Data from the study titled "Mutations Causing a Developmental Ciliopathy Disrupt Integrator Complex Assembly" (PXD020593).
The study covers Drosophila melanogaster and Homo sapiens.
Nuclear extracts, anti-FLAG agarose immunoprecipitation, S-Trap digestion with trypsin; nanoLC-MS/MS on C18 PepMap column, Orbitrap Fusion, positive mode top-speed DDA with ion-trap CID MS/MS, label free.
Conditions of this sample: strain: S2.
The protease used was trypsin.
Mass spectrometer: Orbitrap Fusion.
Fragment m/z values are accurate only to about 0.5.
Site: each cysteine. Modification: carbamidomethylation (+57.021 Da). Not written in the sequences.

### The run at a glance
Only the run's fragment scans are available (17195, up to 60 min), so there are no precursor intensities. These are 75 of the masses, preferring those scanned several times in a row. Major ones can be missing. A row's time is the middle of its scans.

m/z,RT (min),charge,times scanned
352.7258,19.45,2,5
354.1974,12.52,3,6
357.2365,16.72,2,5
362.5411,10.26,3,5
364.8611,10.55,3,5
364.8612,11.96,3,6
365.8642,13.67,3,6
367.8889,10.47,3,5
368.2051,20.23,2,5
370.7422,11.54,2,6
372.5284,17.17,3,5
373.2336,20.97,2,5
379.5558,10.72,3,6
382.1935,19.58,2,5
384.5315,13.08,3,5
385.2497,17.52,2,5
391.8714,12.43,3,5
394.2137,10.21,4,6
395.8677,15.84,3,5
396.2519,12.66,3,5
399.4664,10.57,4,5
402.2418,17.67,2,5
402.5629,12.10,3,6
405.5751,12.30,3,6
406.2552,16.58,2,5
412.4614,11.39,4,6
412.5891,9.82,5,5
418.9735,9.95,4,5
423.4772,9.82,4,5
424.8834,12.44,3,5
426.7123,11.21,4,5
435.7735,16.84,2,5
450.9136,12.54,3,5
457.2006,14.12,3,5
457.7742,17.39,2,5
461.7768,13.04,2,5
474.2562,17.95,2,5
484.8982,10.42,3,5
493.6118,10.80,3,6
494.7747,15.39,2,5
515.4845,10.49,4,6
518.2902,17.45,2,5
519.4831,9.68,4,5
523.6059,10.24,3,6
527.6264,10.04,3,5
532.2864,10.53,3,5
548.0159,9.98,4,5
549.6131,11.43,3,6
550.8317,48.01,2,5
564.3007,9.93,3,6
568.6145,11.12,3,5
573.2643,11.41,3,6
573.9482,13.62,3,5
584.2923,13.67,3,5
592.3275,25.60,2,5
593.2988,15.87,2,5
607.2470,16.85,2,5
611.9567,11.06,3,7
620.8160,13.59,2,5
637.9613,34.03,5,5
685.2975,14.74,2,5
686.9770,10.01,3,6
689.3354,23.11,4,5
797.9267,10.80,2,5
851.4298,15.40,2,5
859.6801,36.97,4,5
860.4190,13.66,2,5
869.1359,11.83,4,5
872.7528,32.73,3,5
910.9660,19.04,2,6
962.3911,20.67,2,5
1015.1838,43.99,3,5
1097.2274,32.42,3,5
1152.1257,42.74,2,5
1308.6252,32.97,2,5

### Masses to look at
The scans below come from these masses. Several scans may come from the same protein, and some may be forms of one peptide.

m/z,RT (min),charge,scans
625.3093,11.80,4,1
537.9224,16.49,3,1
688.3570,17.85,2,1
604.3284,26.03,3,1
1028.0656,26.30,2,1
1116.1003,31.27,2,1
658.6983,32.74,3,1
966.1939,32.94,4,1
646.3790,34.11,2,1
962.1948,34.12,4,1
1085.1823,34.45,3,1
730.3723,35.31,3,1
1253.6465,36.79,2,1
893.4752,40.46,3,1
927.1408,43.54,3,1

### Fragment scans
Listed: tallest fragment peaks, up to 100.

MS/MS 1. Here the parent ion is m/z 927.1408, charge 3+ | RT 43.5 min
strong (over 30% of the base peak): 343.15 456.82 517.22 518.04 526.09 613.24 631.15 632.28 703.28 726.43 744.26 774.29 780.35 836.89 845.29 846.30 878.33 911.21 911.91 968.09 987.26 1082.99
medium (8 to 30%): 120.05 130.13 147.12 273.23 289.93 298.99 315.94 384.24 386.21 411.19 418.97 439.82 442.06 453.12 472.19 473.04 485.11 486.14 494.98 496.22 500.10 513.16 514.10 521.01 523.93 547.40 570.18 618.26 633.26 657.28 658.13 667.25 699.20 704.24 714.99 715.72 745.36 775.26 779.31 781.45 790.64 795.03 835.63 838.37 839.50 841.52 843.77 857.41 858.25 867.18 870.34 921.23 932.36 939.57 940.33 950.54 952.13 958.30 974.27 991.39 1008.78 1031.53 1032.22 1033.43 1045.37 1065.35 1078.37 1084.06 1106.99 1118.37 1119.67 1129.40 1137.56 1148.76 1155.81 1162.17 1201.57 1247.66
Best candidate: SSDEVLLIGAGITLYECLAAADQLEK
Match probability: 0.99
Next best: none in contention
Protein: transketolase (Tkt, Q9VHN7)
Fragment assignments:
289.93 → b3
418.97 → b4
500.10 → b5-18 or y4-17
517.22 → y4
518.04 → b5
631.15 → b6
632.28 → y5
633.26 → y5 iso1
703.28 → y6
704.24 → y6 iso1
744.26 → b7
745.36 → b7 iso1
774.29 → y7
845.29 → y8
846.30 → y8 iso1
857.41 → b8
911.91 → b17(2+)
921.23 → prec-18(3+)
958.30 → y9
968.09 → b18(2+)
1118.37 → y10
1137.56 → b12-18

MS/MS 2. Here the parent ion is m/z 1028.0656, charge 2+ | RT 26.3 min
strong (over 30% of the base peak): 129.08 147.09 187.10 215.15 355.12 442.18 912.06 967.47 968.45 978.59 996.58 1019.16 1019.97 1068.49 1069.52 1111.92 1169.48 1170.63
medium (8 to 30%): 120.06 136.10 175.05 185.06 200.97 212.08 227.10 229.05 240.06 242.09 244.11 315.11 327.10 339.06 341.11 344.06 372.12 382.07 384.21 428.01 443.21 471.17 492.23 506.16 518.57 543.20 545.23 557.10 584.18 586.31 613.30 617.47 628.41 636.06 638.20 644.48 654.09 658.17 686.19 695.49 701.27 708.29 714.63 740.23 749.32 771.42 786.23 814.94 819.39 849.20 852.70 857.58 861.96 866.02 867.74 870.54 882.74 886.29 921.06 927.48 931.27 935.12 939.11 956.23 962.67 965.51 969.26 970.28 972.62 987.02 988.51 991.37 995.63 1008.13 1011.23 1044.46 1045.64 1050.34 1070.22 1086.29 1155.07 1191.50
Best candidate: TITGFQTHTTPVLLAIGER
Match probability: 0.99
Next best: none in contention
Protein: 26S proteasome non-ATPase regulatory subunit 2 (Rpn1, Q9VW54)
Fragment assignments:
120.06 → immonium F
175.05 → y1
187.10 → a2
215.15 → b2
344.06 → y3-17
355.12 → b4-18
492.23 → a5
545.23 → y5
658.17 → y6
749.32 → b7
771.42 → y7
870.54 → y8
886.29 → b8
921.06 → y17(2+)
967.47 → y9
968.45 → y9 iso1
1019.16 → prec-18(2+)
1068.49 → y10
1169.48 → y11
1170.63 → y11 iso1

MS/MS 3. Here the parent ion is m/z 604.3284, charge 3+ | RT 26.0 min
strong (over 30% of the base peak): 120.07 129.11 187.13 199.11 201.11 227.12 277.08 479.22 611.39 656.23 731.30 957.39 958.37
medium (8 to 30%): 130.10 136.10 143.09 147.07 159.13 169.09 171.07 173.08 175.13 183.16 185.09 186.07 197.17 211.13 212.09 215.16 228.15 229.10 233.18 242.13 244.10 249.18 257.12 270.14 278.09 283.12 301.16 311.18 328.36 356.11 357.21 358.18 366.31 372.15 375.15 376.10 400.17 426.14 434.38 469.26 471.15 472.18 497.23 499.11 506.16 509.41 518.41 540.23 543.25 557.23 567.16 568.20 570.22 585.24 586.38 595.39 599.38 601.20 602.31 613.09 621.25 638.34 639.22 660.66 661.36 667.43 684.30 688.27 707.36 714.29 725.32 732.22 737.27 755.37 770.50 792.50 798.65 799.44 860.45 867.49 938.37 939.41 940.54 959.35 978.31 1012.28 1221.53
Best candidate: ANAVSAAAVVPEPYNPLK
Match probability: 0.99
Next best: none in contention
Protein: Caprin homolog (Capr, Q9I7D3)
Fragment assignments:
129.11 → y1-18 or b3(2+)
136.10 → immonium Y
147.07 → y1
186.07 → b2
229.10 → a3
242.13 → y2-18
257.12 → b3
356.11 → b4
357.21 → y3
366.31 → y6(2+)
426.14 → b5-17
471.15 → y4
479.22 → y8(2+)
557.23 → a7
568.20 → b7-17
585.24 → b7
586.38 → b7 iso1
656.23 → b8
714.29 → y6-17
731.30 → y6
732.22 → y6 iso1
737.27 → b9-18
755.37 → b9
860.45 → y7
957.39 → y8
958.37 → y8 iso1

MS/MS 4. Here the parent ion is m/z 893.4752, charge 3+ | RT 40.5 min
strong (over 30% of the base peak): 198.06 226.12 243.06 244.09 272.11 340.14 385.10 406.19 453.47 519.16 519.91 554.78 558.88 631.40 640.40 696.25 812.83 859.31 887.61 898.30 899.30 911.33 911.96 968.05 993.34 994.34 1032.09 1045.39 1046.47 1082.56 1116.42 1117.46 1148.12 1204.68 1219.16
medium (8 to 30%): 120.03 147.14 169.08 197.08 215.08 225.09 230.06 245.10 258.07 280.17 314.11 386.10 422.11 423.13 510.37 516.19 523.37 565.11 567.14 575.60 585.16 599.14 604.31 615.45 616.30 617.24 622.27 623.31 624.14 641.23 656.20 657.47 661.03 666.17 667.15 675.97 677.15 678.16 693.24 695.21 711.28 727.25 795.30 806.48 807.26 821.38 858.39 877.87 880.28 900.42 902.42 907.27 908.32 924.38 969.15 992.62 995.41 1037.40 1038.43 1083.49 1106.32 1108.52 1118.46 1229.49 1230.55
Best candidate: QNPQNLTQILEAVIAFGNAHLMQK
Match probability: 0.99
Next best: none in contention
Protein: General transcription factor IIH subunit 3 (Tfb4, Q8SZ89)
Fragment assignments:
120.03 → immonium F
147.14 → y1
215.08 → a2
243.06 → b2
258.07 → y2-17
340.14 → b3
406.19 → y3
519.16 → y4
523.37 → y9(2+)
558.88 → y10(2+)
565.11 → b5-17
615.45 → y11(2+)
656.20 → y5
675.97 → b12(2+)
678.16 → b6-17
695.21 → b6
727.25 → y6
821.38 → y15(2+)
877.87 → y16(2+)
887.61 → prec-18(3+)
898.30 → y8
899.30 → y8 iso1
907.27 → b8-17
924.38 → b8
992.62 → y18(2+)
1037.40 → b9
1045.39 → y9
1106.32 → y20(2+)
1116.42 → y10
1117.46 → y10 iso1
1229.49 → y11
1230.55 → y11 iso1

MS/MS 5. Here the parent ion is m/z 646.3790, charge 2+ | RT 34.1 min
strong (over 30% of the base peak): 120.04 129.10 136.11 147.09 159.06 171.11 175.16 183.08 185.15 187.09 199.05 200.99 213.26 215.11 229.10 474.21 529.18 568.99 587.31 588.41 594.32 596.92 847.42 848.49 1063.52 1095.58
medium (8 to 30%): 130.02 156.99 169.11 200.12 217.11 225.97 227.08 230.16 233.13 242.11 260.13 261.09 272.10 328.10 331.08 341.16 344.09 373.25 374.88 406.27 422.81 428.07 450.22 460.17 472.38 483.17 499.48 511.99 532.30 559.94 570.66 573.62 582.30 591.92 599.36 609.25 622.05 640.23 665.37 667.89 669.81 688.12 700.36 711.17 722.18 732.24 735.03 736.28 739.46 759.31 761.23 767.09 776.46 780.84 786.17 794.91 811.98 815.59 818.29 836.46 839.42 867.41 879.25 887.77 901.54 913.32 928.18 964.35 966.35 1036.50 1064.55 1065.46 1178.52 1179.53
Best candidate: IDSEFLITLIK
Match probability: 0.99
Next best: none in contention
Protein: BcDNA.GH11023 (Nulp1, Q9Y109)
Fragment assignments:
120.04 → immonium F
129.10 → y1-18
147.09 → y1
200.99 → a2
229.10 → b2
242.11 → y2-18
260.13 → y2
373.25 → y3
474.21 → y4
532.30 → y9(2+)
587.31 → y5
700.36 → y6
818.29 → b7
847.42 → y7
1063.52 → y9
1064.55 → y9 iso1
1178.52 → y10

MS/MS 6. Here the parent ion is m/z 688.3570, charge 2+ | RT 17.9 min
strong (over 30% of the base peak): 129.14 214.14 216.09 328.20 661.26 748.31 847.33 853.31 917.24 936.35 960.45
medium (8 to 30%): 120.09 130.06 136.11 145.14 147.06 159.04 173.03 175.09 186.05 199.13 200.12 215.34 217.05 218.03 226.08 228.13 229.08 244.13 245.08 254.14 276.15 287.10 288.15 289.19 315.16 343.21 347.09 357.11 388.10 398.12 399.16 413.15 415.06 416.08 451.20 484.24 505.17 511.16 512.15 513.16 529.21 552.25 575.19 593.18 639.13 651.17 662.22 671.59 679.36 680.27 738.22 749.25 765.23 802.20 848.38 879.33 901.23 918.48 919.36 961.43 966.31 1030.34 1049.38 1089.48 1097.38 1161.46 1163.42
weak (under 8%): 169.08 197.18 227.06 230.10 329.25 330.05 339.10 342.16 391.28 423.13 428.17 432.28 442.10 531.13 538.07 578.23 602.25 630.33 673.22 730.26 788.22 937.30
Best candidate: TANELVSGVSEAAK
Match probability: 0.99
Next best: none in contention
Protein: RE57643p (CG3361, Q494L8)
Fragment assignments:
129.14 → y1-18
147.06 → y1
173.03 → b2
218.03 → y2
287.10 → b3
289.19 → y3
388.10 → a4
398.12 → b4-18
399.16 → b4-17
416.08 → b4
505.17 → y5
511.16 → b5-18
512.15 → b5-17
529.21 → b5
602.25 → y12(2+)
661.26 → y7
662.22 → y7 iso1
679.36 → prec-18(2+)
730.26 → y8-18
748.31 → y8
749.25 → y8 iso1
847.33 → y9
848.38 → y9 iso1
853.31 → b9-18
960.45 → y10
961.43 → y10 iso1
1089.48 → y11

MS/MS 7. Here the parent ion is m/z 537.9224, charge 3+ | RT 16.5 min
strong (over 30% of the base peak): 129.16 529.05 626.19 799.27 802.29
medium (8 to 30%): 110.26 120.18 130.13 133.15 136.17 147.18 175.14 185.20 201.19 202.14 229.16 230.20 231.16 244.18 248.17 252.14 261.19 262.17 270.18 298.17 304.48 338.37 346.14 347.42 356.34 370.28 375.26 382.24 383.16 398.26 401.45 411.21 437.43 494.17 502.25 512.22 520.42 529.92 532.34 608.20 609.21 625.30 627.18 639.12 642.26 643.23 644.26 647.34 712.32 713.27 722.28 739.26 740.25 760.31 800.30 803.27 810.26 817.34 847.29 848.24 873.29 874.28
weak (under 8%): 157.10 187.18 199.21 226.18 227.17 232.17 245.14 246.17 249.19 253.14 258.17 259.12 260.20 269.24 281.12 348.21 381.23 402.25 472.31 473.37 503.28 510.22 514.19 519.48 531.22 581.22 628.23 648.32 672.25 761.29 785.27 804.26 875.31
Best candidate: CHLTNIACLMHNK
Match probability: 0.99
Next best: none in contention
Protein: Cathepsin D (cathD, Q7K485)
Fragment assignments:
129.16 → y1-18
147.18 → y1
261.19 → y2
298.17 → b2
370.28 → b6(2+)
398.26 → y3
411.21 → b3
437.43 → y7(2+)
494.17 → b4-18 or y8(2+)
512.22 → b4
529.05 → y4
529.92 → y4 iso1
608.20 → b5-18 or b10(2+)
626.19 → b5
627.18 → b5 iso1
642.26 → y5
643.23 → y5 iso1
739.26 → b6
740.25 → b6 iso1
802.29 → y6
803.27 → y6 iso1
810.26 → b7
873.29 → y7

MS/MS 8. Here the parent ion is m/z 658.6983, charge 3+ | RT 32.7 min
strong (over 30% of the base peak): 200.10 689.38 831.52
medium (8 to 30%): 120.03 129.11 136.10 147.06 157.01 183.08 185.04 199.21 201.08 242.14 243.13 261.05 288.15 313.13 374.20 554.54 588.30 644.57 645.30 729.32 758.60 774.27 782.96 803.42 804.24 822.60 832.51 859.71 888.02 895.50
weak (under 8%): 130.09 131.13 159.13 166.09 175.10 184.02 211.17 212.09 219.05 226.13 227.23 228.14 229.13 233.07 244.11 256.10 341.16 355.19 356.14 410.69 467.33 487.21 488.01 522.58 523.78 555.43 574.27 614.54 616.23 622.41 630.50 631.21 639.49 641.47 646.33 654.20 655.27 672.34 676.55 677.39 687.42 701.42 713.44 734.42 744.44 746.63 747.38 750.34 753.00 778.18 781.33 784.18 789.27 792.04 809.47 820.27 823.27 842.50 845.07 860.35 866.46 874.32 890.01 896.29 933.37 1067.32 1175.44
Best candidate: AQLPPNSWTHLLELLNK
Match probability: 0.99
Next best: none in contention
Protein: RE17665p (Dmel\CG8191, Q9VXR2)
Fragment assignments:
129.11 → y1-18
147.06 → y1
159.13 → immonium W
183.08 → b2-17
200.10 → b2
261.05 → y2
313.13 → b3
374.20 → y3
487.21 → y4
616.23 → y5
729.32 → y6
734.42 → y12(2+)
744.44 → b13(2+)
782.96 → y13(2+)
822.60 → y14-18(2+)
831.52 → y14(2+)
842.50 → y7
888.02 → y15(2+)

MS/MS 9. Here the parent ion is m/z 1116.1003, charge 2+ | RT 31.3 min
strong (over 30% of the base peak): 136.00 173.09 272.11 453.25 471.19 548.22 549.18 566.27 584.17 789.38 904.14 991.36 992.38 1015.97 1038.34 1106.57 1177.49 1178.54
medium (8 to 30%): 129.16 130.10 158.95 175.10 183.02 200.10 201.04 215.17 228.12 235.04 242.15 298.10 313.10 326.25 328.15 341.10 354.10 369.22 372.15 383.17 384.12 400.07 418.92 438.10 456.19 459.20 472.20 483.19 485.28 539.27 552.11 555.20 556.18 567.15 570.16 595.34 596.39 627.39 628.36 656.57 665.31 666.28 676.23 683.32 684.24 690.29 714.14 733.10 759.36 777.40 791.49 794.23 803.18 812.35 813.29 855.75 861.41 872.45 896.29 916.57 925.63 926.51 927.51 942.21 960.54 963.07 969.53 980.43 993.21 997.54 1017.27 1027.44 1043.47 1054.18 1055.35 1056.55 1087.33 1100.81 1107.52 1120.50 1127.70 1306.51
Best candidate: SIAQALVELEAN(+0.98)SDLKPYLR
Match probability: 0.95
Next best: none in contention
Protein: Small ribosomal subunit protein eS7 (RpS7, Q9VA91)
Fragment assignments:
136.00 → immonium Y
173.09 → a2
175.10 → y1
183.02 → b2-18
201.04 → b2
272.11 → b3
372.15 → a4
383.17 → b4-17
400.07 → b4
453.25 → b5-18
471.19 → b5
548.22 → y4
549.18 → y4 iso1
556.18 → a6
566.27 → b6-18
584.17 → b6
665.31 → b7-18
666.28 → b7-17
676.23 → y5
683.32 → b7
789.38 → y6
794.23 → b8-18
812.35 → b8
904.14 → y7
916.57 → y16(2+)
925.63 → b9
980.43 → y17(2+)
991.36 → y8
992.38 → y8 iso1
1015.97 → y18(2+)
1106.57 → y9
1177.49 → y10
1178.54 → y10 iso1
1306.51 → y11

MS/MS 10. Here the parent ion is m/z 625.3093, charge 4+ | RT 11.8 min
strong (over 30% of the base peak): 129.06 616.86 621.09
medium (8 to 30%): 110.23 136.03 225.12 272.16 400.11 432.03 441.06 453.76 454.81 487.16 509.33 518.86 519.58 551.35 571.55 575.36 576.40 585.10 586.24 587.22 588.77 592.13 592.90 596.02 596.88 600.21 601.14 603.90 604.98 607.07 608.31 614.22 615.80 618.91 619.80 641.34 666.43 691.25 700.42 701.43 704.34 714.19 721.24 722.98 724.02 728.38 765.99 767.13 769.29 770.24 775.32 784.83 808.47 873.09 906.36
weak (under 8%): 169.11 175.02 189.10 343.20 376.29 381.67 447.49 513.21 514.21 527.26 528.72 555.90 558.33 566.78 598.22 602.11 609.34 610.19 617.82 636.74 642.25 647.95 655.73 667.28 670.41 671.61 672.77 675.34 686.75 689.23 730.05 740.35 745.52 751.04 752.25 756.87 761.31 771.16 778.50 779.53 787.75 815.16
Best candidate: QAHM(+15.99)MSSHQLTPVQHQQLQPR
Match probability: 0.55
Next best: QAHMM(+15.99)SSHQLTPVQHQQLQPR (confidence 0.45)
Protein: RE57643p (CG3361, Q494L8)
Fragment assignments (first sequence):
110.23 → immonium H
175.02 → y1
272.16 → y2
400.11 → y3
513.21 → y4
598.22 → b5-17
615.80 → y10(2+)
621.09 → prec-18(4+)
641.34 → y5
642.25 → y5 iso1
666.43 → y11(2+)
722.98 → y12(2+)
769.29 → y6
770.24 → y6 iso1
906.36 → y7

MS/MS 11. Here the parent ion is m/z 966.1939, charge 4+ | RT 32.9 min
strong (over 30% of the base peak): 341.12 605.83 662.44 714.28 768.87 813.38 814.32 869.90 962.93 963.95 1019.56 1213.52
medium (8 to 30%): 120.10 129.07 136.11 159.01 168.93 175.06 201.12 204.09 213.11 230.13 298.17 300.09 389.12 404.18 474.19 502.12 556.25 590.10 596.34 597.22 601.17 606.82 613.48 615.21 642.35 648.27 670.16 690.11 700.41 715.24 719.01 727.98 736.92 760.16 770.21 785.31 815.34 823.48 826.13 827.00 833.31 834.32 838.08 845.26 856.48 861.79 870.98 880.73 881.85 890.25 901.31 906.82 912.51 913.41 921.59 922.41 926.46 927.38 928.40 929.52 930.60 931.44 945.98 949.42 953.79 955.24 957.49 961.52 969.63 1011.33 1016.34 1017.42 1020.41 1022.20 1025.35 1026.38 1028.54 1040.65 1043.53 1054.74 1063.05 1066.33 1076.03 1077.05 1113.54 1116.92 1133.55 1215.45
Best candidate: IMRPTDVPDQGLLCDLLWSDPDKDTM(+15.99)GWGENDR
Match probability: 0.99
Next best: none in contention
Protein: Serine/threonine-protein phosphatase alpha-2 isoform (Pp1-87B, P12982) (or a close relative)
Fragment assignments:
159.01 → immonium W
175.06 → y1
201.12 → b3(2+)
300.09 → b5(2+)
404.18 → y3
590.10 → y5
605.83 → b11(2+)
662.44 → b12(2+)
714.28 → b6
715.24 → b6 iso1
719.01 → b13(2+)
768.87 → y13(2+)
813.38 → b7
814.32 → b7 iso1
833.31 → y7
834.32 → y7 iso1
856.48 → b15(2+)
869.90 → y15(2+)
962.93 → y16(2+)
969.63 → b17(2+)
1019.56 → y17(2+)
1025.35 → b9
1026.38 → b9 iso1
1076.03 → y18(2+)
1133.55 → y19(2+)
1213.52 → y20(2+)

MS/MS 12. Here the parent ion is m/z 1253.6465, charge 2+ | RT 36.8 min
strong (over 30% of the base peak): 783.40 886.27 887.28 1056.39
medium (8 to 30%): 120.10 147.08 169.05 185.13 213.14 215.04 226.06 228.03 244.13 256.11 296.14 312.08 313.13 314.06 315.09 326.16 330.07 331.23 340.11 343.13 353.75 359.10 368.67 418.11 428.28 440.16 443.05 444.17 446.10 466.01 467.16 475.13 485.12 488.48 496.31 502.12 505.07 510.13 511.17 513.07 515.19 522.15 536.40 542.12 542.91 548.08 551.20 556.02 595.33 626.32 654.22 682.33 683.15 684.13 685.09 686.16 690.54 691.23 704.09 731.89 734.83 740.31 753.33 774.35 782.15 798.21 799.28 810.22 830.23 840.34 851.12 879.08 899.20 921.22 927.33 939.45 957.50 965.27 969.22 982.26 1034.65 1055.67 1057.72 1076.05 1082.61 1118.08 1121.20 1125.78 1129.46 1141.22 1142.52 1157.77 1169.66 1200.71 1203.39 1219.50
Best candidate: VLTLDPNDENIILGIPDDIDPSK
Match probability: 0.90
Next best: none in contention
Protein: Transcription initiation factor TFIID subunit 1 (Taf1, P51123)
Fragment assignments:
147.08 → y1
185.13 → a2
213.14 → b2
296.14 → b3-18
314.06 → b3
446.10 → y4
542.12 → b5 or y5-17
753.33 → b7
840.34 → a8
886.27 → y8
887.28 → y8 iso1
1056.39 → y10

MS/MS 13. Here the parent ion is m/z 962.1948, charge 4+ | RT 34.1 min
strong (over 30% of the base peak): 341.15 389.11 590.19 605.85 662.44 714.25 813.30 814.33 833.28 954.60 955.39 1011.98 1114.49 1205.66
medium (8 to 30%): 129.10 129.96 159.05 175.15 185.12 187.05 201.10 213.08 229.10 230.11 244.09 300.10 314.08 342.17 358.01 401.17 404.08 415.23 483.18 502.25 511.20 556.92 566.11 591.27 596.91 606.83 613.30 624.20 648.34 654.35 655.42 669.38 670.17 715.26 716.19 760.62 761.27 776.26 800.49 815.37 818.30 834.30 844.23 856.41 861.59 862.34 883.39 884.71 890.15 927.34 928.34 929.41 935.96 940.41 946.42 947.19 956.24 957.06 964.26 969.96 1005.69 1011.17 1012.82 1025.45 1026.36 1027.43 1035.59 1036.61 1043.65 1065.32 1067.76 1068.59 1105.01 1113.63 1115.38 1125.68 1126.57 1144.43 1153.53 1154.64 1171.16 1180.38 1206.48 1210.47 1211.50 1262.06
Against scan 11, the neutral mass is about 16.00 Da lighter. Recurring here: scan 11's b9, b11(2+), b12(2+), b15(2+), y1, y3, y5 and y7. Shifted by that mass, divided by the ion's charge: scan 11's y16(2+) to 955.39, y19(2+) to 1125.68, y20(2+) to 1205.66.
Best candidate: IMRPTDVPDQGLLCDLLWSDPDKDTMGWGENDR
Match probability: 0.99
Next best: none in contention
Protein: Serine/threonine-protein phosphatase alpha-2 isoform (Pp1-87B, P12982) (or a close relative)
Fragment assignments:
159.05 → immonium W
175.15 → y1
201.10 → b3(2+)
300.10 → b5(2+)
401.17 → b3
404.08 → y3
590.19 → y5
591.27 → y5 iso1
605.85 → b11(2+)
662.44 → b12(2+)
714.25 → b6
715.26 → b6 iso1
776.26 → y6
813.30 → b7
814.33 → b7 iso1
833.28 → y7
834.30 → y7 iso1
856.41 → b15(2+)
955.39 → y16(2+)
964.26 → y8
1025.45 → b9
1026.36 → b9 iso1
1065.32 → y9
1125.68 → y19(2+)
1153.53 → b10
1180.38 → y10
1205.66 → y20(2+)
1210.47 → b11
1262.06 → y21(2+)

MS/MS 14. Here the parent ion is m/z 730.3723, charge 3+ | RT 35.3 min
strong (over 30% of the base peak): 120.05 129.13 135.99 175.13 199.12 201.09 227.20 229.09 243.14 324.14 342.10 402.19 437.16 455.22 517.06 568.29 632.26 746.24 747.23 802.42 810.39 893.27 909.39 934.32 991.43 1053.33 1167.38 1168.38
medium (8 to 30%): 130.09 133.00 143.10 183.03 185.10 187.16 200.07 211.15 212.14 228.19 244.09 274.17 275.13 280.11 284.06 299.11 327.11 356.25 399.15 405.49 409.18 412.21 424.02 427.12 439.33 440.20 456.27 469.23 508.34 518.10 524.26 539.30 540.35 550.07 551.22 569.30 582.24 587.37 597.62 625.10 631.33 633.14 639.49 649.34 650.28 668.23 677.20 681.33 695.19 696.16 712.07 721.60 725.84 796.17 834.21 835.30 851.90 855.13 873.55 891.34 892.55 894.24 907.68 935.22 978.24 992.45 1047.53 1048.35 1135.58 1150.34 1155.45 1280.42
Best candidate: EVLIIQNVLNCFNDDQVR
Match probability: 0.99
Next best: none in contention
Protein: Caprin homolog (Capr, Q9I7D3)
Fragment assignments:
120.05 → immonium F
175.13 → y1
201.09 → a2
229.09 → b2
274.17 → y2
324.14 → b3-18
342.10 → b3
402.19 → y3
437.16 → b4-18
455.22 → b4
456.27 → b4 iso1
517.06 → y4
568.29 → b5
569.30 → b5 iso1
632.26 → y5
633.14 → y5 iso1
746.24 → y6
810.39 → b7
893.27 → y7
894.24 → y7 iso1
909.39 → b8
1053.33 → y8
1150.34 → y9-17
1167.38 → y9
1168.38 → y9 iso1
1280.42 → y10

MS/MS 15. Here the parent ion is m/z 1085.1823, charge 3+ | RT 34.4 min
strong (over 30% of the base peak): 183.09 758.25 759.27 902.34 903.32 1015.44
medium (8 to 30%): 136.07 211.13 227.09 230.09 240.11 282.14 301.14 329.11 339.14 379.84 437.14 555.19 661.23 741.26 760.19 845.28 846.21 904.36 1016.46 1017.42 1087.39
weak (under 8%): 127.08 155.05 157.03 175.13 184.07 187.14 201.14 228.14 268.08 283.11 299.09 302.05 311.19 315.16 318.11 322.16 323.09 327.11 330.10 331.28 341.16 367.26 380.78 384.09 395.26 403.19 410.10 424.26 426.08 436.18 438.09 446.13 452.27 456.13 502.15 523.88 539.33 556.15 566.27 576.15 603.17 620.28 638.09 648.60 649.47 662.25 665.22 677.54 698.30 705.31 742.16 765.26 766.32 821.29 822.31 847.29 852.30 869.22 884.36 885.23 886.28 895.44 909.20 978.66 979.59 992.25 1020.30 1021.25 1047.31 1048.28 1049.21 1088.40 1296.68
Best candidate: GGDVPEPLSNYMDAQYYGPIAIGSPPQNFR
Match probability: 0.99
Next best: none in contention
Protein: Cathepsin D (cathD, Q7K485)
Fragment assignments:
136.07 → immonium Y
157.03 → y1-18
175.13 → y1
230.09 → b3
301.14 → a4
322.16 → y2
329.11 → b4
379.84 → y6(2+)
426.08 → b5
436.18 → y3
555.19 → b6
556.15 → b6 iso1
661.23 → y5
662.25 → y5 iso1
741.26 → y6-17
742.16 → y6-17 iso1
758.25 → y6
759.27 → y6 iso1
765.26 → b8
845.28 → y7
846.21 → y7 iso1
852.30 → b9
884.36 → y8-18
902.34 → y8
903.32 → y8 iso1
1015.44 → y9
1016.46 → y9 iso1
1296.68 → y12

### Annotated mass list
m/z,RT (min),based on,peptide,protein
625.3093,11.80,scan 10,QAHM(+15.99)MSSHQLTPVQHQQLQPR (site uncertain),RE57643p (Q494L8)
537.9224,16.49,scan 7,CHLTNIACLMHNK,cathD
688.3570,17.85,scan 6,TANELVSGVSEAAK,RE57643p (Q494L8)
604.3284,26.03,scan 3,ANAVSAAAVVPEPYNPLK,Capr
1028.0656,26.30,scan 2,TITGFQTHTTPVLLAIGER,Rpn1
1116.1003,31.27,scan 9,SIAQALVELEAN(+0.98)SDLKPYLR,RpS7
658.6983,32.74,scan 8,AQLPPNSWTHLLELLNK,RE17665p (Q9VXR2)
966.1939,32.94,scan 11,IMRPTDVPDQGLLCDLLWSDPDKDTM(+15.99)GWGENDR,Pp1-87B (or a close relative)
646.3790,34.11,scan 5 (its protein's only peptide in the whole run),IDSEFLITLIK,Nulp1 (rests on one peptide)
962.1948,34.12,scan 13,IMRPTDVPDQGLLCDLLWSDPDKDTMGWGENDR,Pp1-87B (or a close relative)
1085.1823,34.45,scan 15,GGDVPEPLSNYMDAQYYGPIAIGSPPQNFR,cathD
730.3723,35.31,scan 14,EVLIIQNVLNCFNDDQVR,Capr
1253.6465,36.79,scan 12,VLTLDPNDENIILGIPDDIDPSK,Taf1
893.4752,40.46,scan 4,QNPQNLTQILEAVIAFGNAHLMQK,Tfb4
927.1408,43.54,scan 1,SSDEVLLIGAGITLYECLAAADQLEK,Tkt

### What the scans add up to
- Scans 3 and 14: 2 peptides of Caprin homolog (Capr, Q9I7D3). These scans cover residues 93-110 and 203-220 of its 961 residues.
- Scans 6 and 10: 2 peptides of RE57643p (CG3361, Q494L8). These scans cover residues 519-539 and 659-672 of its 775 residues.
- Scans 7 and 15: 2 peptides of Cathepsin D (cathD, Q7K485). These scans cover residues 58-87 and 104-116 of its 392 residues.